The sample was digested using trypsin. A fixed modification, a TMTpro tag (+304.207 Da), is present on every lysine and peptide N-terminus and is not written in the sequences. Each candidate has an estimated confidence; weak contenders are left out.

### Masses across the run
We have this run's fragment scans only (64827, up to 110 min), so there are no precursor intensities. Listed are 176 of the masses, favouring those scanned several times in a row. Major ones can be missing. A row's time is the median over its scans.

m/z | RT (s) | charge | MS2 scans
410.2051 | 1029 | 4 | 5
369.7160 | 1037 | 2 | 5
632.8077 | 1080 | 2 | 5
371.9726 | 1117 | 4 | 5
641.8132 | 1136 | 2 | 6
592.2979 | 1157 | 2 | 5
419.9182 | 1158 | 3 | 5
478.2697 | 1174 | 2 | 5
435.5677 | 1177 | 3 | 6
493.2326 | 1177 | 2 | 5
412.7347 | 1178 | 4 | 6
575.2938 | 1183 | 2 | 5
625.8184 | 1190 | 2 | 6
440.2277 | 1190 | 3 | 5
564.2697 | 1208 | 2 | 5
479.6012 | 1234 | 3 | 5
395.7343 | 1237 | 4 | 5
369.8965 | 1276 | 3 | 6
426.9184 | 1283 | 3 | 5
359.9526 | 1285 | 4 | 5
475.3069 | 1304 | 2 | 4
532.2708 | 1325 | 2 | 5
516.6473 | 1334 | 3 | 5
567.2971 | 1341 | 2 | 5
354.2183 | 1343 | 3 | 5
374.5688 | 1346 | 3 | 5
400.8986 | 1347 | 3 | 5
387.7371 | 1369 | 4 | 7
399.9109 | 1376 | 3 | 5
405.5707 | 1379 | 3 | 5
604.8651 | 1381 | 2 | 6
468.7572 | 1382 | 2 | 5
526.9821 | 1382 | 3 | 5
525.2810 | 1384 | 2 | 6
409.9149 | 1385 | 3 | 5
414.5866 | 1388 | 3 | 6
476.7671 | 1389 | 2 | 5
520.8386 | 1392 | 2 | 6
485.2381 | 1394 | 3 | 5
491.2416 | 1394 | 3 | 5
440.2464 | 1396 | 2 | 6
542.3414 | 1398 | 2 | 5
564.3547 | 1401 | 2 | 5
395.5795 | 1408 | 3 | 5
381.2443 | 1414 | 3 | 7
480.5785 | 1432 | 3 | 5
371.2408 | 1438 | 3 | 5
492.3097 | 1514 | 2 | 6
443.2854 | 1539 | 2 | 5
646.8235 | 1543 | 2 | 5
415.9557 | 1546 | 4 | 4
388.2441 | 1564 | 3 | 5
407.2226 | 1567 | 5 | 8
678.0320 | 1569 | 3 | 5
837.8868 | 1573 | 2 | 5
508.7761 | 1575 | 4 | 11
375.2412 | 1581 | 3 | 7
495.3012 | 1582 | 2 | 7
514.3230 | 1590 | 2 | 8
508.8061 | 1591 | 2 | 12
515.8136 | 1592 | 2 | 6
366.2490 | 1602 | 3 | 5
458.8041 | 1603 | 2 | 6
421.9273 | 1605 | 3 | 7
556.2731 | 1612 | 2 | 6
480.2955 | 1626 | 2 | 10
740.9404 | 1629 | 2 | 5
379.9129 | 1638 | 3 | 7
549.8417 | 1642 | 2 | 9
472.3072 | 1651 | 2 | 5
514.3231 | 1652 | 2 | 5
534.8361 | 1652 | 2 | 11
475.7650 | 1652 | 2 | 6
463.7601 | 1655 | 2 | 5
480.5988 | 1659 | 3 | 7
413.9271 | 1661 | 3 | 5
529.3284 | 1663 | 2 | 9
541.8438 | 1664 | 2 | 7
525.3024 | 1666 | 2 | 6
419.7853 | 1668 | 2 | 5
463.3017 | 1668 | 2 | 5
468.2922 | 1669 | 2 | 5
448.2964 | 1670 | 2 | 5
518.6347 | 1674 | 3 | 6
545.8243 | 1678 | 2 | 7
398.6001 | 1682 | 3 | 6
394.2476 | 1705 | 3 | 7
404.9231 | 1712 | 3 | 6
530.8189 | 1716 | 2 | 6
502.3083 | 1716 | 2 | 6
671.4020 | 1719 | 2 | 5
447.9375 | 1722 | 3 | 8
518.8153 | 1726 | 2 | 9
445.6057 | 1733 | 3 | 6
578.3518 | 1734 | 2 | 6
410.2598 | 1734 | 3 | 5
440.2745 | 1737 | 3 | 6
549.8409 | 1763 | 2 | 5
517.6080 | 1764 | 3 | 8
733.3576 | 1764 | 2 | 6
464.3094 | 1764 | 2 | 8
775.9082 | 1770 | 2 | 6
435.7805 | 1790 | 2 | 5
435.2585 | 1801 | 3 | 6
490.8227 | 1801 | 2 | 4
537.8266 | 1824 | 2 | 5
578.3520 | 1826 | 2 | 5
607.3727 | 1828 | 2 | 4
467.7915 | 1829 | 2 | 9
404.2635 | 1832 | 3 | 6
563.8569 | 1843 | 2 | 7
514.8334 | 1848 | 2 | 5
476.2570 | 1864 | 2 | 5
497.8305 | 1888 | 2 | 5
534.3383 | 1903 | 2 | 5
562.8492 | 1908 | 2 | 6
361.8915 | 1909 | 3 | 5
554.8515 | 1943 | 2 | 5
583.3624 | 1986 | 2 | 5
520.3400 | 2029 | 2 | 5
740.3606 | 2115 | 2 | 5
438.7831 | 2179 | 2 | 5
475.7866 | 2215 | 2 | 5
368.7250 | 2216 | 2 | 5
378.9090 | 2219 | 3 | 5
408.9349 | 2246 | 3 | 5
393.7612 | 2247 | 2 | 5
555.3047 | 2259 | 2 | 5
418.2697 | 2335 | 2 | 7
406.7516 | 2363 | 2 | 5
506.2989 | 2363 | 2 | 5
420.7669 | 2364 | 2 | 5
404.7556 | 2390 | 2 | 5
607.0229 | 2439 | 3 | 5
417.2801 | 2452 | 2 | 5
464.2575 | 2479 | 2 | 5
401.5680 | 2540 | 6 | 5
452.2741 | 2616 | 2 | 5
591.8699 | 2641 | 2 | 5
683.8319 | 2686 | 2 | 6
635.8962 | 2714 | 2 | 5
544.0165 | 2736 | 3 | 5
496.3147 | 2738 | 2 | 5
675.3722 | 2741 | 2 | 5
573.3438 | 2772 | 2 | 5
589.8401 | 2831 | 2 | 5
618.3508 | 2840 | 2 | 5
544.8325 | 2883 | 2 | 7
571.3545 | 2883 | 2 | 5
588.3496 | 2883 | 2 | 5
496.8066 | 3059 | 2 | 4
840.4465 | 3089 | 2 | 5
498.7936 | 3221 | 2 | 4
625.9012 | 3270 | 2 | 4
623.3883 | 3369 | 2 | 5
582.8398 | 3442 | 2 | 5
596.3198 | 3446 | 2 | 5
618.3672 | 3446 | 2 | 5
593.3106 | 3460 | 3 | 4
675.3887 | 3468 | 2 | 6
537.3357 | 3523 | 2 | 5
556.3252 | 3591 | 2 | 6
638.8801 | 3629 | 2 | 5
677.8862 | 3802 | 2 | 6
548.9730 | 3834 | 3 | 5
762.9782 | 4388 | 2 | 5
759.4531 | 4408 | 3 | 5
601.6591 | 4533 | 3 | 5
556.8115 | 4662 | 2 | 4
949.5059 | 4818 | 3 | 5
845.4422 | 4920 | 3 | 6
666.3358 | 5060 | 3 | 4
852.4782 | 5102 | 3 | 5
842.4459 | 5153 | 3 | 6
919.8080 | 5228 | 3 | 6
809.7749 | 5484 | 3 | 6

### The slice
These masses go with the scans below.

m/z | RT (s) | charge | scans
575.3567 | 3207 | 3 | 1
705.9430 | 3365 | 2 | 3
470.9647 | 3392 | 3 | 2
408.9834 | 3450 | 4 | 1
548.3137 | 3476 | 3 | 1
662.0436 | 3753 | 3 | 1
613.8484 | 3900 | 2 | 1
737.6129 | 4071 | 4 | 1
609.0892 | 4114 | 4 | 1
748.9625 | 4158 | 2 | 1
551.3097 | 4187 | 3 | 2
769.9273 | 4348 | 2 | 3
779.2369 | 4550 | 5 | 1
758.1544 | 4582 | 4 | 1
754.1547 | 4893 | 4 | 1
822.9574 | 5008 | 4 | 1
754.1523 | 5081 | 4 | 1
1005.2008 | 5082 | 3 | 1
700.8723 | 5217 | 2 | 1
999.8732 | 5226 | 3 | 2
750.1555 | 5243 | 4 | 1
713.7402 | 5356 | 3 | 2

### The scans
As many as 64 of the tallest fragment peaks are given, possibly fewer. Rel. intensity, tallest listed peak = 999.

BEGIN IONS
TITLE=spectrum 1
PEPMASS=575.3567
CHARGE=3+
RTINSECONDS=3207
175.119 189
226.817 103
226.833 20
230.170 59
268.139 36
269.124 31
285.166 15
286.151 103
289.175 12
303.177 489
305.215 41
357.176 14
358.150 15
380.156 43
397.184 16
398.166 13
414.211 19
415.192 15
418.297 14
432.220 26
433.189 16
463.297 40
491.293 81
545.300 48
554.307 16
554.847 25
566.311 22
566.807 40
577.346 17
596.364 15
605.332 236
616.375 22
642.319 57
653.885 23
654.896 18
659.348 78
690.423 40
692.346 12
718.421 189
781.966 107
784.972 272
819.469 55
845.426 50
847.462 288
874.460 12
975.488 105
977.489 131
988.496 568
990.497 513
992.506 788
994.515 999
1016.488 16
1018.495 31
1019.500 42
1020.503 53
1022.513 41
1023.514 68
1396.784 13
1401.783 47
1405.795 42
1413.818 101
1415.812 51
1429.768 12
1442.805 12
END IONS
Annotation: 175.119 is y1; 305.215 is whole tag; 554.847 is b4++; 653.885 is y8++; 616.375 is y5; 654.896 is b6++; 596.364 is b5-H2O++; 418.297 is b1; 874.460 is y7
Shortlist: {"IKEETVQLR": "60%", "IKEETVLQR": "30%"}

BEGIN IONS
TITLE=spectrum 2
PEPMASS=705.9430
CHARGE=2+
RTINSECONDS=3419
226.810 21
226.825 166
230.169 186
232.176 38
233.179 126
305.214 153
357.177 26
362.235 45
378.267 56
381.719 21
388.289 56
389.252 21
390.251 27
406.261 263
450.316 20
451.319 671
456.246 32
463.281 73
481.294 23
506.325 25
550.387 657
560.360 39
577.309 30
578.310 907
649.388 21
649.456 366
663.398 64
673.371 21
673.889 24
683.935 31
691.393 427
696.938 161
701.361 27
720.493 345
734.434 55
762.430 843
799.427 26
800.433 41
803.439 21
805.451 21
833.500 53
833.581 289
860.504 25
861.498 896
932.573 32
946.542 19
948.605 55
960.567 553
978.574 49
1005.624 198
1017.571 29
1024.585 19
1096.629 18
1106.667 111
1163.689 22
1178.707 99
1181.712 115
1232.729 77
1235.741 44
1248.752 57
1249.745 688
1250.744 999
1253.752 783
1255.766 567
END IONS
Annotation: 578.310 is b3; 861.498 is b6; 762.430 is b5; 451.319 is y1; 550.387 is y2; 960.567 is b7; 691.393 is b4; 649.456 is y3; 720.493 is y4; 833.581 is y5; 406.261 is b1; 1005.624 is y7; 696.938 is prec-H2O++; 305.214 is whole tag; 463.281 is b2; 663.398 is a4; 378.267 is a1; 734.434 is a5; 948.605 is y6; 833.500 is a6; 932.573 is a7; 357.177 is int. GDIA
Shortlist: {"TGDIAVVK": "99%"}

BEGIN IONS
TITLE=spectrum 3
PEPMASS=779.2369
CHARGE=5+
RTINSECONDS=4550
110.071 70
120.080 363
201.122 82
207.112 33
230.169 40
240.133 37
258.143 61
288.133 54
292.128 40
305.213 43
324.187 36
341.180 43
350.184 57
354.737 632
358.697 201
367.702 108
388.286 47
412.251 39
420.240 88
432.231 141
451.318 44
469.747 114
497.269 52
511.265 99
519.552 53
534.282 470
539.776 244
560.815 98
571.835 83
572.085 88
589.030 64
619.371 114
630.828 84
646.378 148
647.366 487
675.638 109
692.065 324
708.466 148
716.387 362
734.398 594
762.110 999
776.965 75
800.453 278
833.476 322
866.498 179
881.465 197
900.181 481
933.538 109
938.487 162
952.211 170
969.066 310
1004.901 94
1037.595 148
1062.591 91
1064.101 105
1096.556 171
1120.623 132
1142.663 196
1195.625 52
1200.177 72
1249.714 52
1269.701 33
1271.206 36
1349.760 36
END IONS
Annotation: 354.737 is y3++; 734.398 is b4; 647.366 is b3; 534.282 is b2; 120.080 is F immonium; 716.387 is b4-H2O; 881.465 is b5; 1096.556 is b8; 938.487 is b6; 708.466 is y3; 619.371 is a3; 933.538 is y5-H2O; 420.240 is b1; 110.071 is H immonium; 258.143 is int. TGV; 1195.625 is b9; 451.318 is y1; 305.213 is whole tag; 292.128 is int. SFG; 412.251 is y4++; 240.133 is int. TGV-H2O
Shortlist: {"DNISFGTGVTVVDPLHGDIVKPAQDTRK": "90%"}

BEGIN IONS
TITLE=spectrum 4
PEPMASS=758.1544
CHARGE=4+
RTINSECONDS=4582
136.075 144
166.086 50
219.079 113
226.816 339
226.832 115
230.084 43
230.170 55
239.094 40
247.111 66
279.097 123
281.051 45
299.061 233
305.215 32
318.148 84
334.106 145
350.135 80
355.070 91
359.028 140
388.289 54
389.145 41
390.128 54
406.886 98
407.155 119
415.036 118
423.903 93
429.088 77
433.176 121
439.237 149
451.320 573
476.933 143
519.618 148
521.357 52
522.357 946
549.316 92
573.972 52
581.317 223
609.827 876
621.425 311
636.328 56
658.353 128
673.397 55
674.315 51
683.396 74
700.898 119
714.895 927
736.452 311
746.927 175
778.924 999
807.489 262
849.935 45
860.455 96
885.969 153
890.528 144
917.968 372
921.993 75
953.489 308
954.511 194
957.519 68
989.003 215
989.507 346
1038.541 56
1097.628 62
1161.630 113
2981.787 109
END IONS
Annotation: 778.924 is b11++; 522.357 is y2; 714.895 is b10++; 609.827 is b8++; 451.320 is y1; 917.968 is b13++; 989.507 is b15++ 13C; 621.425 is y3; 736.452 is y4; 953.489 is b14++; 807.489 is y5; 581.317 is b7++; 989.003 is b15++; 334.106 is int. M[Oxidation]AD; 136.075 is Y immonium; 890.528 is y6-CH4SO; 658.353 is b9++; 279.097 is int. YD; 433.176 is int. M[Oxidation]IDG; 407.155 is int. QYD; 1161.630 is b7; 219.079 is int. M[Oxidation]A; 860.455 is b12++; 318.148 is int. AVM[Oxidation]; 350.135 is int. YDA; 247.111 is int. VM[Oxidation]; 1097.628 is b7-CH4SO; 1038.541 is b16++; 673.397 is b3; 305.215 is whole tag
Shortlist: {"RPDLM[Oxidation]IDGPLQYDAAVM[Oxidation]ADVAK": "99%"}

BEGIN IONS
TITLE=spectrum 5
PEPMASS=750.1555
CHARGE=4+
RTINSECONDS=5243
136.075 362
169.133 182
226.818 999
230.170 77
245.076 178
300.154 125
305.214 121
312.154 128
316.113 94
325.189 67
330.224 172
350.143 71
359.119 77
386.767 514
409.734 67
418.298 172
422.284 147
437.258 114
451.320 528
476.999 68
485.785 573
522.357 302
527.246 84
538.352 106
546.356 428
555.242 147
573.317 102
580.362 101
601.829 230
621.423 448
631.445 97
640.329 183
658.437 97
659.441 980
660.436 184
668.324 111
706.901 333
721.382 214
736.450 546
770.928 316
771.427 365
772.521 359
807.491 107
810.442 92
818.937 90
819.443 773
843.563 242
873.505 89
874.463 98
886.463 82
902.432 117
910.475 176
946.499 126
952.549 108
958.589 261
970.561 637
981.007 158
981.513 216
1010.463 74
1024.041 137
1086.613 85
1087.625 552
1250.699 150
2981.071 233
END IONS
Against scan 4, the neutral mass is about 32.00 Da lighter. The peaks in common include that scan's y1, y2, y3, y4 and y5.
Annotation: 736.450 is y4; 451.320 is y1; 621.423 is y3; 771.427 is b11++ 13C; 136.075 is Y immonium; 706.901 is b10++; 770.928 is b11++; 522.357 is y2; 601.829 is b8++; 981.513 is b15++ 13C; 981.007 is b15++; 305.214 is whole tag; 807.491 is y5; 573.317 is b7++
Shortlist: {"RPDLMIDGPLQYDAAVMADVAK": "90%"}
Probable second peptide in the scan: LQILADEYLPVDEGGIPHDGLK/4 at m/z 750.92, with 546.356 is b2; 659.441 is b3; 772.521 is b4; 843.563 is b5; 873.505 is y5; 958.589 is b6; 970.561 is y6; 1087.625 is b7; 1250.699 is b8

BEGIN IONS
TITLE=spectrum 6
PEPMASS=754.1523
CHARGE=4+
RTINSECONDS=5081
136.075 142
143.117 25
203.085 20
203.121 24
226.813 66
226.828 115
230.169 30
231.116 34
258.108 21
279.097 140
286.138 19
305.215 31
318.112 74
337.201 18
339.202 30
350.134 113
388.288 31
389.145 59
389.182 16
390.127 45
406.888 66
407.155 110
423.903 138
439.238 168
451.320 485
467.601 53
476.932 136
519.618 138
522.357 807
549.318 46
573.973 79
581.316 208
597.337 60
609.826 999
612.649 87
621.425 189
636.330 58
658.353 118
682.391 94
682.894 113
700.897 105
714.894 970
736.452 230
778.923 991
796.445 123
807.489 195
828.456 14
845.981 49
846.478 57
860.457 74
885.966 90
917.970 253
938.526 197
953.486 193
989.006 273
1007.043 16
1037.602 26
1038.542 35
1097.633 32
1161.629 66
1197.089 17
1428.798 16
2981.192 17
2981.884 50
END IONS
Compared with scan 4, this peptide measures about 16.01 Da lighter. The peaks in common include scan 4's b14++, b15++, b16++, y1, y2, y3, y4 and y5.
Annotation: 609.826 is b8++; 778.923 is b11++; 714.894 is b10++; 522.357 is y2; 451.320 is y1; 989.006 is b15++; 917.970 is b13++; 736.452 is y4; 581.316 is b7++; 938.526 is y6; 807.489 is y5; 953.486 is b14++; 621.425 is y3; 136.075 is Y immonium; 279.097 is int. YD; 658.353 is b9++; 350.134 is int. YDA; 407.155 is int. QYD; 318.112 is int. MAD; 860.457 is b12++; 1161.629 is b7; 1038.542 is b16++; 231.116 is int. VM; 1097.633 is b7-CH4SO; 305.215 is whole tag; 339.202 is int. PLQ; 1037.602 is y7; 203.121 is int. VM-CO; 258.108 is int. DAA; 203.085 is int. MA; 286.138 is int. IDG; 337.201 is b3++; 1197.089 is b19++
Shortlist: {"RPDLM[Oxidation]IDGPLQYDAAVMADVAK": "99%"}

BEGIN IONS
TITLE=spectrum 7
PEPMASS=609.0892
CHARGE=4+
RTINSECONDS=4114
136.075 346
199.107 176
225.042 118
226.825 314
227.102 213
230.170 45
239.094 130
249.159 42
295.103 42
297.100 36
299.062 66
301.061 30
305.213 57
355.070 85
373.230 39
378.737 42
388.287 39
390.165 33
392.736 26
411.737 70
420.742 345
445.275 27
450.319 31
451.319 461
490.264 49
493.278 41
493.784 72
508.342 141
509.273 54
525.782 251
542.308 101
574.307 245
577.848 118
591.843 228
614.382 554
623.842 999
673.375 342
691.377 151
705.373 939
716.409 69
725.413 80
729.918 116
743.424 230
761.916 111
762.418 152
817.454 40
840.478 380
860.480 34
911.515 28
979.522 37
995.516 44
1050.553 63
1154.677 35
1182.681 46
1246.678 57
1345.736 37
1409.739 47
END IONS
Annotation: 623.842 is b8++; 705.373 is b9++; 614.382 is y2; 451.319 is y1; 840.478 is y4; 136.075 is Y immonium; 420.742 is y4++; 525.782 is b6++; 574.307 is b7++; 743.424 is y3; 227.102 is int. PE; 199.107 is int. PE-CO; 762.418 is b10++ 13C; 761.916 is b10++; 725.413 is y3-H2O; 411.737 is y4-H2O++; 1050.553 is b6; 305.213 is whole tag; 1246.678 is b8; 490.264 is b5++; 1409.739 is b9; 1182.681 is b8-CH4SO; 1345.736 is b9-CH4SO; 979.522 is b5; 390.165 is int. PEY; 911.515 is y5
Shortlist: {"M[Oxidation]REEIAPVYLAPEYK": "99%"}

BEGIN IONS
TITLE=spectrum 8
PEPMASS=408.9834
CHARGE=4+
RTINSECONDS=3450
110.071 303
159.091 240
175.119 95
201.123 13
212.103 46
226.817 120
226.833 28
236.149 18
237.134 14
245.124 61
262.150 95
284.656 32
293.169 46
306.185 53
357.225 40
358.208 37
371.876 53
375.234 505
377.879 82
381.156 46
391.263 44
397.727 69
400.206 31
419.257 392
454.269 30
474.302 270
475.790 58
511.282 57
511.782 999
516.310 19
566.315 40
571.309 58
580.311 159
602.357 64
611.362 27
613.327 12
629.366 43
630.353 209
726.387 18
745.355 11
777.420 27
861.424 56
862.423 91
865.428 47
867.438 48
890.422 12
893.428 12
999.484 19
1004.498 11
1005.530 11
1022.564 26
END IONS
Annotation: 511.782 is b6++; 375.234 is y3; 110.071 is H immonium; 474.302 is y4; 580.311 is b7++; 262.150 is y2; 175.119 is y1; 397.727 is b4++; 245.124 is y2-NH3; 571.309 is b7-H2O++; 306.185 is y5++; 357.225 is y3-H2O; 358.208 is y3-NH3; 454.269 is b5++; 611.362 is y5; 777.420 is b4-NH3; 1022.564 is b6; 726.387 is y6; 237.134 is int. HV; 201.123 is int. LS; 1005.530 is b6-NH3
Shortlist: {"FRGELDHVLSR": "99%"}

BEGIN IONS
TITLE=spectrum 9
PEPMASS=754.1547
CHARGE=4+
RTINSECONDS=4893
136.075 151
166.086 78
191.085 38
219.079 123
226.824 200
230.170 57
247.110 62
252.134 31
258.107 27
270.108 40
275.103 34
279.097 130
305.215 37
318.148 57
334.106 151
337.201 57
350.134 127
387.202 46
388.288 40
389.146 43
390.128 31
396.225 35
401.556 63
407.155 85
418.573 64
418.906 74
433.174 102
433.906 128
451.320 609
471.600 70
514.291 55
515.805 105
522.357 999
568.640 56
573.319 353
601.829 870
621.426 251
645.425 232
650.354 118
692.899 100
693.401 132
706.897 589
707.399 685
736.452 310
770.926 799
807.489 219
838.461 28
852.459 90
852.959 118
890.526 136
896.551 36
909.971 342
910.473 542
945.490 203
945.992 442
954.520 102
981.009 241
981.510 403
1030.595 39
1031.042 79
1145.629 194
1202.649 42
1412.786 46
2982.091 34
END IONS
The same precursor as scan 6, but 3 min earlier. A modification may sit on another residue here, which would move the fragments between the two sites. Shared peaks include that scan's b3++, y1, y2, y3, y4 and y5.
Annotation: 522.357 is y2; 601.829 is b8++; 770.926 is b11++; 707.399 is b10++ 13C; 451.320 is y1; 706.897 is b10++; 910.473 is b13++ 13C; 945.992 is b14++ 13C; 981.510 is b15++ 13C; 573.319 is b7++; 909.971 is b13++; 736.452 is y4; 621.426 is y3; 981.009 is b15++; 807.489 is y5; 945.490 is b14++; 1145.629 is b7; 136.075 is Y immonium; 334.106 is int. M[Oxidation]AD; 890.526 is y6-CH4SO; 279.097 is int. YD; 350.134 is int. YDA; 219.079 is int. M[Oxidation]A; 650.354 is b9++; 852.959 is b12++ 13C; 515.805 is b6++; 433.174 is int. VM[Oxidation]AD; 954.520 is y6; 852.459 is b12++; 407.155 is int. QYD; 247.110 is int. VM[Oxidation]; 337.201 is b3++; 318.148 is int. AVM[Oxidation]; 1412.786 is b10; 1202.649 is b8; 270.108 is int. DGP; 1030.595 is b6; 191.085 is int. M[Oxidation]A-CO; 305.215 is whole tag; 396.225 is int. GPLQ; 258.107 is int. DAA
Shortlist: {"RPDLMIDGPLQYDAAVM[Oxidation]ADVAK": "99%"}

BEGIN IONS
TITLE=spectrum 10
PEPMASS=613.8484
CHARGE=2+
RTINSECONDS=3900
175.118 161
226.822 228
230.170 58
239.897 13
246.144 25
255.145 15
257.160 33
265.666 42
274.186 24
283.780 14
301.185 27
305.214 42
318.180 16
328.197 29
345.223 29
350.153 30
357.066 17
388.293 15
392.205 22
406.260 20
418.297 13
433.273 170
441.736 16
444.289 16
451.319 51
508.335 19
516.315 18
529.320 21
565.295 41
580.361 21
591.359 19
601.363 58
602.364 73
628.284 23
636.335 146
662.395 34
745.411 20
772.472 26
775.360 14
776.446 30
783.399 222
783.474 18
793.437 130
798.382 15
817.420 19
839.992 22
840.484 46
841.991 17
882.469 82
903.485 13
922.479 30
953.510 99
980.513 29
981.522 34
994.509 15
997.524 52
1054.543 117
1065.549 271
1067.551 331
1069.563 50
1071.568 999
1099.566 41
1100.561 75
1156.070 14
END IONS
Annotation: 783.399 is b4; 175.118 is y1; 636.335 is b3; 793.437 is y7; 953.510 is b6; 882.469 is b5; 305.214 is whole tag; 565.295 is b2; 662.395 is y6; 257.160 is y2-NH3; 350.153 is int. MAF; 328.197 is y3-NH3; 345.223 is y3; 274.186 is y2; 406.260 is a1; 591.359 is y5; 444.289 is y4; 318.180 is int. AFV
Shortlist: {"EMAFVAVR": "99%"}

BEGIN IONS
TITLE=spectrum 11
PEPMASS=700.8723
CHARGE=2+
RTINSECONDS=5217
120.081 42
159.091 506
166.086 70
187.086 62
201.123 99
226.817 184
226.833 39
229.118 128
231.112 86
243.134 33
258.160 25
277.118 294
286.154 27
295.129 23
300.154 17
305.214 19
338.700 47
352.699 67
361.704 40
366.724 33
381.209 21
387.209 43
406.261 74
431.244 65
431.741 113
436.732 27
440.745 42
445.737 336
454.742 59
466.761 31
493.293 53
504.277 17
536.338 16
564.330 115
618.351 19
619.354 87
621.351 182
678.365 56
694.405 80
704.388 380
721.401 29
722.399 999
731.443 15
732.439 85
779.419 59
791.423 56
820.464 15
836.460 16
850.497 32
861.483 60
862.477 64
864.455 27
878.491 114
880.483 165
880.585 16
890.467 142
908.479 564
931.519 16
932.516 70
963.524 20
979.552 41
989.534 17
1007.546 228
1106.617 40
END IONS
Annotation: 722.399 is b5; 908.479 is b6; 159.091 is W immonium; 704.388 is b5-H2O; 277.118 is y2-H2O; 1007.546 is b7; 621.351 is b4; 880.483 is a6; 890.467 is b6-H2O; 229.118 is int. VE; 564.330 is b3; 201.123 is int. VE-CO; 694.405 is a5; 406.261 is b1; 166.086 is y1; 493.293 is b2; 120.081 is F immonium; 979.552 is a7; 1106.617 is b8; 286.154 is int. WV; 258.160 is int. WV-CO; 295.129 is y2; 305.214 is whole tag; 989.534 is b7-H2O; 536.338 is a3
Shortlist: {"TSAGTWVVEF": "99%"}

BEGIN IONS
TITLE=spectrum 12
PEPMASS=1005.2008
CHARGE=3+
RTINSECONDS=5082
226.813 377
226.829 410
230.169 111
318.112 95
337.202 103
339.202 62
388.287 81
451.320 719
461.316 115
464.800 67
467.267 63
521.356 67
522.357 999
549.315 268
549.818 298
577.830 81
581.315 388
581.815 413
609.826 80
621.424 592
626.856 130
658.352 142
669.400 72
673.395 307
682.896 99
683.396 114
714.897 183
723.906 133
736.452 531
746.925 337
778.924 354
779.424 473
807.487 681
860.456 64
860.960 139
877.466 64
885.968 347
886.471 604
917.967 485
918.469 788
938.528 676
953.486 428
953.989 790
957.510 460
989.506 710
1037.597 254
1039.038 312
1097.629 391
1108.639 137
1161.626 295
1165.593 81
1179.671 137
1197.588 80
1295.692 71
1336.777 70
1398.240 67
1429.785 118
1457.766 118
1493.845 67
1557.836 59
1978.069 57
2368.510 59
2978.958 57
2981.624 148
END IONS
Same neutral mass as scan 6, at another charge and at about the same time. The peaks in common include that scan's b14++, y1, y2, y3, y4, y5, y6 and y7.
Annotation: 522.357 is y2; 953.989 is b14++ 13C; 918.469 is b13++ 13C; 451.320 is y1; 807.487 is y5; 938.528 is y6; 621.424 is y3; 736.452 is y4; 917.967 is b13++; 779.424 is b11++ 13C; 953.486 is b14++; 581.815 is b7++ 13C; 1097.629 is b7-CH4SO; 581.315 is b7++; 778.924 is b11++; 673.395 is b3; 1161.626 is b7; 1037.597 is y7; 714.897 is b10++; 658.352 is b9++; 1108.639 is y8; 1179.671 is y9; 1457.766 is y11; 461.316 is b1; 337.202 is b3++; 318.112 is int. MAD; 609.826 is b8++; 860.456 is b12++; 339.202 is int. PLQ
Shortlist: {"RPDLM[Oxidation]IDGPLQYDAAVMADVAK": "99%"}

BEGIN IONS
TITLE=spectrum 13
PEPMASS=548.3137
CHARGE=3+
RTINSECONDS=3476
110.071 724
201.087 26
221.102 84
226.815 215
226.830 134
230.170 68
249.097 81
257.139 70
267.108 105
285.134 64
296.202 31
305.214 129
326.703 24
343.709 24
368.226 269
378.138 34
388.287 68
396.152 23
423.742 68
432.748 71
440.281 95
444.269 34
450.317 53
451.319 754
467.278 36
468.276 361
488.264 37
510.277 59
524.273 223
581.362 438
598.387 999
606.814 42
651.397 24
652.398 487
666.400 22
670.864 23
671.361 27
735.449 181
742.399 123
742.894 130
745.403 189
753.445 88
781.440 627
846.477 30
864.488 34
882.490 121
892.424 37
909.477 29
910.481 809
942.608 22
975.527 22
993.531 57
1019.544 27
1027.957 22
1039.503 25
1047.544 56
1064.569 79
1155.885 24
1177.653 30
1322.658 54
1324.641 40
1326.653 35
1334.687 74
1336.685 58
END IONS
Annotation: none
Shortlist: none found
Part of the spectrum fits: YLAEEHFK/3 at m/z 548.98, with 451.319 is y1; 581.362 is b2; 598.387 is y2; 652.398 is b3; 735.449 is y3; 781.440 is b4; 864.488 is y4; 910.481 is b5; 993.531 is y5; 1047.544 is b6; 1064.569 is y6; 1177.653 is y7

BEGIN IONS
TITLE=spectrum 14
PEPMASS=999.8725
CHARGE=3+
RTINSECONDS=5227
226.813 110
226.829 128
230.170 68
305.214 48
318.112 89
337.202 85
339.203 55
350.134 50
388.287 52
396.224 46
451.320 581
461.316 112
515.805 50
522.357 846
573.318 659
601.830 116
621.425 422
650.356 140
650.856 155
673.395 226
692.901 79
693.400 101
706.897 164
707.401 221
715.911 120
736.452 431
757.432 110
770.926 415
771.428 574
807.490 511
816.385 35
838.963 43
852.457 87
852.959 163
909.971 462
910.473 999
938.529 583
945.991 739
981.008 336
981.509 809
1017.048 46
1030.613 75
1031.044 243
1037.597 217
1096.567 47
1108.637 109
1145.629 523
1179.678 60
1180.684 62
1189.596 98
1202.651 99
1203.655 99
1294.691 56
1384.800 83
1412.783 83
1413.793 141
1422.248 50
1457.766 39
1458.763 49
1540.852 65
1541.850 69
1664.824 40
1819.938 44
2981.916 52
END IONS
Same neutral mass as scan 5, at another charge and at about the same time. Recurring here: scan 5's b10++, b11++, b15++, y1, y2, y3, y4 and y5.
Annotation: 910.473 is b13++ 13C; 522.357 is y2; 573.318 is b7++; 938.529 is y6; 451.320 is y1; 771.428 is b11++ 13C; 1145.629 is b7; 807.490 is y5; 909.971 is b13++; 736.452 is y4; 621.425 is y3; 770.926 is b11++; 981.008 is b15++; 673.395 is b3; 707.401 is b10++ 13C; 1037.597 is y7; 706.897 is b10++; 852.959 is b12++ 13C; 650.856 is b9++ 13C; 1413.793 is b10 13C; 650.356 is b9++; 601.830 is b8++; 461.316 is b1; 1108.637 is y8; 1203.655 is b8 13C; 1202.651 is b8; 318.112 is int. MAD; 852.457 is b12++; 337.202 is b3++; 1412.783 is b10; 1384.800 is a10; 1541.850 is b11 13C; 1540.852 is b11; 1180.684 is y9 13C; 1179.678 is y9; 1294.691 is y10; 339.203 is int. PLQ; 515.805 is b6++; 350.134 is int. YDA; 1458.763 is y11 13C; 305.214 is whole tag; 396.224 is int. GPLQ; 1457.766 is y11
Shortlist: {"RPDLMIDGPLQYDAAVMADVAK": "99%"}

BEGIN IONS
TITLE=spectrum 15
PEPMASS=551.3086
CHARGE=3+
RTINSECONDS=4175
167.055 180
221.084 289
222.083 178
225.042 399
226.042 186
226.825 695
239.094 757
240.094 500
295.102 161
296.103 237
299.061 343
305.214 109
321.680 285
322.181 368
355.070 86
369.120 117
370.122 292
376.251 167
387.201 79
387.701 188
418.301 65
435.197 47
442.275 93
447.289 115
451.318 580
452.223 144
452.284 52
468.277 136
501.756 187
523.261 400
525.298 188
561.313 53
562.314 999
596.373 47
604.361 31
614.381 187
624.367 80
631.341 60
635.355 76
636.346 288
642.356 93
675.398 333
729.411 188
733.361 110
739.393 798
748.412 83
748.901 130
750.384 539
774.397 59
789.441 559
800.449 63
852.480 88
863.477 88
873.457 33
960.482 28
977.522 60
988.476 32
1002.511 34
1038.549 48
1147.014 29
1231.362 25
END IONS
Annotation: 562.314 is b3; 789.441 is b5; 750.384 is y6; 523.261 is y4; 675.398 is b4; 636.346 is y5; 376.251 is b1; 452.223 is y3; 447.289 is b2; 733.361 is y6-NH3; 305.214 is whole tag; 863.477 is y7; 977.522 is y8; 435.197 is y3-NH3; 960.482 is y8-NH3
Shortlist: {"AADLNINLANYR": "99%"}

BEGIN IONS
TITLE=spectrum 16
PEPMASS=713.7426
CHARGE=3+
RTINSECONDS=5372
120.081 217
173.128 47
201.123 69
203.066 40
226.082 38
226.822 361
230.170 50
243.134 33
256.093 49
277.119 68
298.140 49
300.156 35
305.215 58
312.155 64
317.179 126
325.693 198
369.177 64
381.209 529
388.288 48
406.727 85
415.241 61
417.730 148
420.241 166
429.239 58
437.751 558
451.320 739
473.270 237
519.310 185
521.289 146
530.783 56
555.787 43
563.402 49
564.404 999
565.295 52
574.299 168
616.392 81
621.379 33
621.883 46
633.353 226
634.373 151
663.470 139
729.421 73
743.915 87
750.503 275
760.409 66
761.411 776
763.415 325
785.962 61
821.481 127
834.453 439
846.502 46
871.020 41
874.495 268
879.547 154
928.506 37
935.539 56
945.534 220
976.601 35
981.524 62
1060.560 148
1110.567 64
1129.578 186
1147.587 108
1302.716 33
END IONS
Annotation: 564.404 is y2; 761.411 is b4; 451.320 is y1; 750.503 is y4; 874.495 is b5; 633.353 is b3; 945.534 is b6; 1129.578 is b8-H2O; 519.310 is b2; 420.241 is b1; 879.547 is y5; 1060.560 is b7; 663.470 is y3; 1147.587 is b8; 201.123 is int. SL; 305.215 is whole tag; 173.128 is int. SL-CO; 846.502 is a5; 203.066 is int. DS; 928.506 is b6-NH3; 300.156 is int. LAD; 243.134 is int. LE
Shortlist: {"DVNQLADSLESVLK": "99%"}

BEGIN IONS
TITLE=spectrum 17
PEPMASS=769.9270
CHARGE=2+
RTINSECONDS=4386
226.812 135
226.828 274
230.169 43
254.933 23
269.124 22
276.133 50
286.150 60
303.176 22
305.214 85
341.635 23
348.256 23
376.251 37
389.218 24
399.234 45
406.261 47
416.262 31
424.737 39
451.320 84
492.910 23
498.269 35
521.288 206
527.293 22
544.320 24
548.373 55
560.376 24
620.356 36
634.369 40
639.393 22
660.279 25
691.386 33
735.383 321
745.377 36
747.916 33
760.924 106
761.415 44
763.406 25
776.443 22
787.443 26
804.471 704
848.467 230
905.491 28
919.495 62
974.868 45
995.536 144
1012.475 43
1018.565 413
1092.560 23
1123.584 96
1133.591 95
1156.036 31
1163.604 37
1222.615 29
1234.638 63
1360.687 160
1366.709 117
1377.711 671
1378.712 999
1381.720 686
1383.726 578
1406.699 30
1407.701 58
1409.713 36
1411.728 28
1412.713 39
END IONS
Annotation: 804.471 is y6; 1018.565 is y8; 735.383 is b4; 848.467 is b5; 521.288 is b2; 995.536 is b6; 760.924 is prec-H2O++; 1123.584 is b7; 1133.591 is y9; 305.214 is whole tag; 919.495 is y7; 286.150 is y2-NH3; 406.261 is b1; 399.234 is y3-NH3; 761.415 is prec-NH3++; 620.356 is b3; 691.386 is y5; 416.262 is y3; 787.443 is y6-NH3; 389.218 is int. LFQ; 544.320 is y4; 303.176 is y2; 527.293 is y4-NH3
Shortlist: {"TDVDLFQLQR": "99%"}
Probable second peptide in the scan: AALSEELFQAR/2 at m/z 769.93, with 560.376 is b3; 634.369 is y5; 763.406 is y6; 776.443 is b5; 905.491 is b6; 1092.560 is y9; 1163.604 is y10

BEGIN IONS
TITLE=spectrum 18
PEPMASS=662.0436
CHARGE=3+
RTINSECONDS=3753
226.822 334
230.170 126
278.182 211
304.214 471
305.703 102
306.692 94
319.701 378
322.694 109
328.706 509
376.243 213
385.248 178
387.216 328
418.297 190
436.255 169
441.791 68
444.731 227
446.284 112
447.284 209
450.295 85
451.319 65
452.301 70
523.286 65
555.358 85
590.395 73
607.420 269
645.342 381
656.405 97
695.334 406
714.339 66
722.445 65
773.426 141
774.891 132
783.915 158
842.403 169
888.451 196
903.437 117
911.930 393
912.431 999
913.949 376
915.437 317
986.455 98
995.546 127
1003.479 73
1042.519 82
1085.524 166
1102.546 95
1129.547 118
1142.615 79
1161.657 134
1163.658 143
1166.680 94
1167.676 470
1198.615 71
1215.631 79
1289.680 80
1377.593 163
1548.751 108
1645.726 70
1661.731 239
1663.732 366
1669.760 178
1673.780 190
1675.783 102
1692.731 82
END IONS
Annotation: 328.706 is b3++; 319.701 is b3-H2O++; 387.216 is y6++; 444.731 is y7++; 376.243 is b4-H2O++; 278.182 is b2++; 888.451 is y7; 418.297 is b1; 385.248 is b4++; 1085.524 is y9-NH3; 783.915 is y13++; 773.426 is y6; 322.694 is y5++; 986.455 is y8-NH3; 656.405 is b3; 1102.546 is y9; 555.358 is b2; 1215.631 is y10; 1003.479 is y8; 1198.615 is y10-NH3; 441.791 is b5++
Shortlist: {"LHTLIVDDEAELRR": "99%"}
Probable second peptide in the scan: MSGDFFGSEDKR/3 at m/z 662.01, with 523.286 is b2; 607.420 is y2; 695.334 is b4; 722.445 is y3; 842.403 is b5; 995.546 is y6; 1142.615 is y7; 1289.680 is y8; 1377.593 is b10; 1548.751 is y11

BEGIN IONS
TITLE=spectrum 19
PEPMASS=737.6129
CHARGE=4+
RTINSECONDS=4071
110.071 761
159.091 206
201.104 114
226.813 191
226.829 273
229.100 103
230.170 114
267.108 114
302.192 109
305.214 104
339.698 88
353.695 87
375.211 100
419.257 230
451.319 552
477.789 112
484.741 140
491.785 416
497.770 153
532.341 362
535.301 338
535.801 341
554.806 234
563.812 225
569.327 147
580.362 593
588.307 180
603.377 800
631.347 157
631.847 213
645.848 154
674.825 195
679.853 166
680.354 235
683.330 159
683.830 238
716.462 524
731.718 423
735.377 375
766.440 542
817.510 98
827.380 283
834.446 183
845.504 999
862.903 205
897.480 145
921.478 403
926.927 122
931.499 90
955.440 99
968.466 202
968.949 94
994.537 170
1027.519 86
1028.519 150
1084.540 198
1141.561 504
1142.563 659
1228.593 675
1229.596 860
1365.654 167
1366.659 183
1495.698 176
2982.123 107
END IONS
Annotation: 110.071 is H immonium; 580.362 is y2; 451.319 is y1; 766.440 is y3; 827.380 is b12++; 159.091 is W immonium; 862.903 is b13++; 968.466 is b5; 994.537 is y5; 497.770 is y5++; 569.327 is b2; 897.480 is y4; 484.741 is b5++; 926.927 is b14++; 305.214 is whole tag; 375.211 is y3-NH3++; 968.949 is b15-NH3++; 353.695 is b3++
Shortlist: {"YTHFDAGTHGFN[Deamidated]AQTPMWEK": "90%"}

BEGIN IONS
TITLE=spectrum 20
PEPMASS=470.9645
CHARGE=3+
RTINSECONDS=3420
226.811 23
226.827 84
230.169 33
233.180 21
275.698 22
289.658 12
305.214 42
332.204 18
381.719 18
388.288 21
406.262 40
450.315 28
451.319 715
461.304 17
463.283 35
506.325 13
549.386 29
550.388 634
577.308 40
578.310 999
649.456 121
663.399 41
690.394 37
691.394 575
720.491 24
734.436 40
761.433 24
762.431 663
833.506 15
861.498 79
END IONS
The same neutral mass as scan 2, in a different charge state and at about the same time. The peaks in common include that scan's b3, b4, b5, b6, y1, y2, y3 and y4.
Annotation: 578.310 is b3; 451.319 is y1; 762.431 is b5; 550.388 is y2; 691.394 is b4; 649.456 is y3; 861.498 is b6; 305.214 is whole tag; 663.399 is a4; 406.262 is b1; 734.436 is a5; 463.283 is b2; 720.491 is y4; 275.698 is y2++; 833.506 is a6
Shortlist: {"TGDIAVVK": "99%"}

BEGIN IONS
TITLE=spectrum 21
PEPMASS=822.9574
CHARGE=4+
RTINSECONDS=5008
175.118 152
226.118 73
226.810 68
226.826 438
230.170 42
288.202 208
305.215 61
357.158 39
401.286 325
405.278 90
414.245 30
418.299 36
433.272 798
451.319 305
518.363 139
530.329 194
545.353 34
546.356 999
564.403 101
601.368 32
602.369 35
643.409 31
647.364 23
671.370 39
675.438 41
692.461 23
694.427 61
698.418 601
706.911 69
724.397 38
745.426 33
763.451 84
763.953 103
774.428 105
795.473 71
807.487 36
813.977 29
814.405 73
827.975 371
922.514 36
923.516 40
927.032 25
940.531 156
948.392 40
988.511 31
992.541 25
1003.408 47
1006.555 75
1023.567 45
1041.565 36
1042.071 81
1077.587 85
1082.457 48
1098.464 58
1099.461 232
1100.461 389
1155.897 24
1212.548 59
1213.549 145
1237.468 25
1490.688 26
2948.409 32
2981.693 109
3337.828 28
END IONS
Annotation: 546.356 is b2; 827.975 is b12++; 451.319 is y1; 940.531 is b14++; 518.363 is a2; 763.953 is b11++ 13C; 564.403 is y2; 763.451 is b11++; 1042.071 is b16++ 13C; 706.911 is b10++; 305.215 is whole tag; 1023.567 is y6; 675.438 is y3-NH3; 923.516 is y5 13C; 357.158 is int. PQM; 922.514 is y5; 418.299 is b1; 1041.565 is b16++; 807.487 is y4; 643.409 is b3; 692.461 is y3
Shortlist: {"IQPTVDRINALEPQMAALTDDQLK": "99%"}

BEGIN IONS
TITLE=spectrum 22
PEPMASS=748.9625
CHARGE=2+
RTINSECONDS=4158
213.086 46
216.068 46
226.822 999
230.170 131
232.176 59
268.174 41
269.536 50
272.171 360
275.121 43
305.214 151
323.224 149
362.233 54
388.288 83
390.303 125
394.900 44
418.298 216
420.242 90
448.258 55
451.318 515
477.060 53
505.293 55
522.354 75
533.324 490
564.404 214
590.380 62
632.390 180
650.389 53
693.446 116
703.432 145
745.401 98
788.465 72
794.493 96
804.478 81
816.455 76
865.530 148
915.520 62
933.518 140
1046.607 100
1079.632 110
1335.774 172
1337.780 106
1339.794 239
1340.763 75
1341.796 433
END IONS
Annotation: 451.318 is y1; 533.324 is b2; 418.298 is b1; 564.404 is y2; 632.390 is b3; 305.214 is whole tag; 865.530 is y5; 703.432 is b4; 933.518 is b6; 390.303 is a1; 693.446 is y3; 1079.632 is y7; 1046.607 is b7; 794.493 is y4; 804.478 is b5
Shortlist: {"IN[Deamidated]VATELK": "98%"}

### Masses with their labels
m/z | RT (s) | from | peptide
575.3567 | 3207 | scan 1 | IKEETVQLR (uncertain)
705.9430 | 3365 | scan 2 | TGDIAVVK
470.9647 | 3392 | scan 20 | TGDIAVVK
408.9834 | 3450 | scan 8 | FRGELDHVLSR
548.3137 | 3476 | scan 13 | unknown
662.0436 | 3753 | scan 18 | LHTLIVDDEAELRR
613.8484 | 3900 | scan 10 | EMAFVAVR
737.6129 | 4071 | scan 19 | YTHFDAGTHGFN[Deamidated]AQTPMWEK
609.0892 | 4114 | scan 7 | M[Oxidation]REEIAPVYLAPEYK
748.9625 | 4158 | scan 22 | IN[Deamidated]VATELK
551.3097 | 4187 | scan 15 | AADLNINLANYR
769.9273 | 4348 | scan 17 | TDVDLFQLQR
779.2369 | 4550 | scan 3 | DNISFGTGVTVVDPLHGDIVKPAQDTRK
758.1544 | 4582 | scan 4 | RPDLM[Oxidation]IDGPLQYDAAVM[Oxidation]ADVAK
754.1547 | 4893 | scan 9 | RPDLMIDGPLQYDAAVM[Oxidation]ADVAK
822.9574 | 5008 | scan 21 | IQPTVDRINALEPQMAALTDDQLK
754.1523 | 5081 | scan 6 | RPDLM[Oxidation]IDGPLQYDAAVMADVAK
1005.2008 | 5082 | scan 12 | RPDLM[Oxidation]IDGPLQYDAAVMADVAK
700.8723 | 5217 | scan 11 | TSAGTWVVEF
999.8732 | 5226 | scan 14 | RPDLMIDGPLQYDAAVMADVAK
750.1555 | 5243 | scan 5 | RPDLMIDGPLQYDAAVMADVAK
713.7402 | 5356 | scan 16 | DVNQLADSLESVLK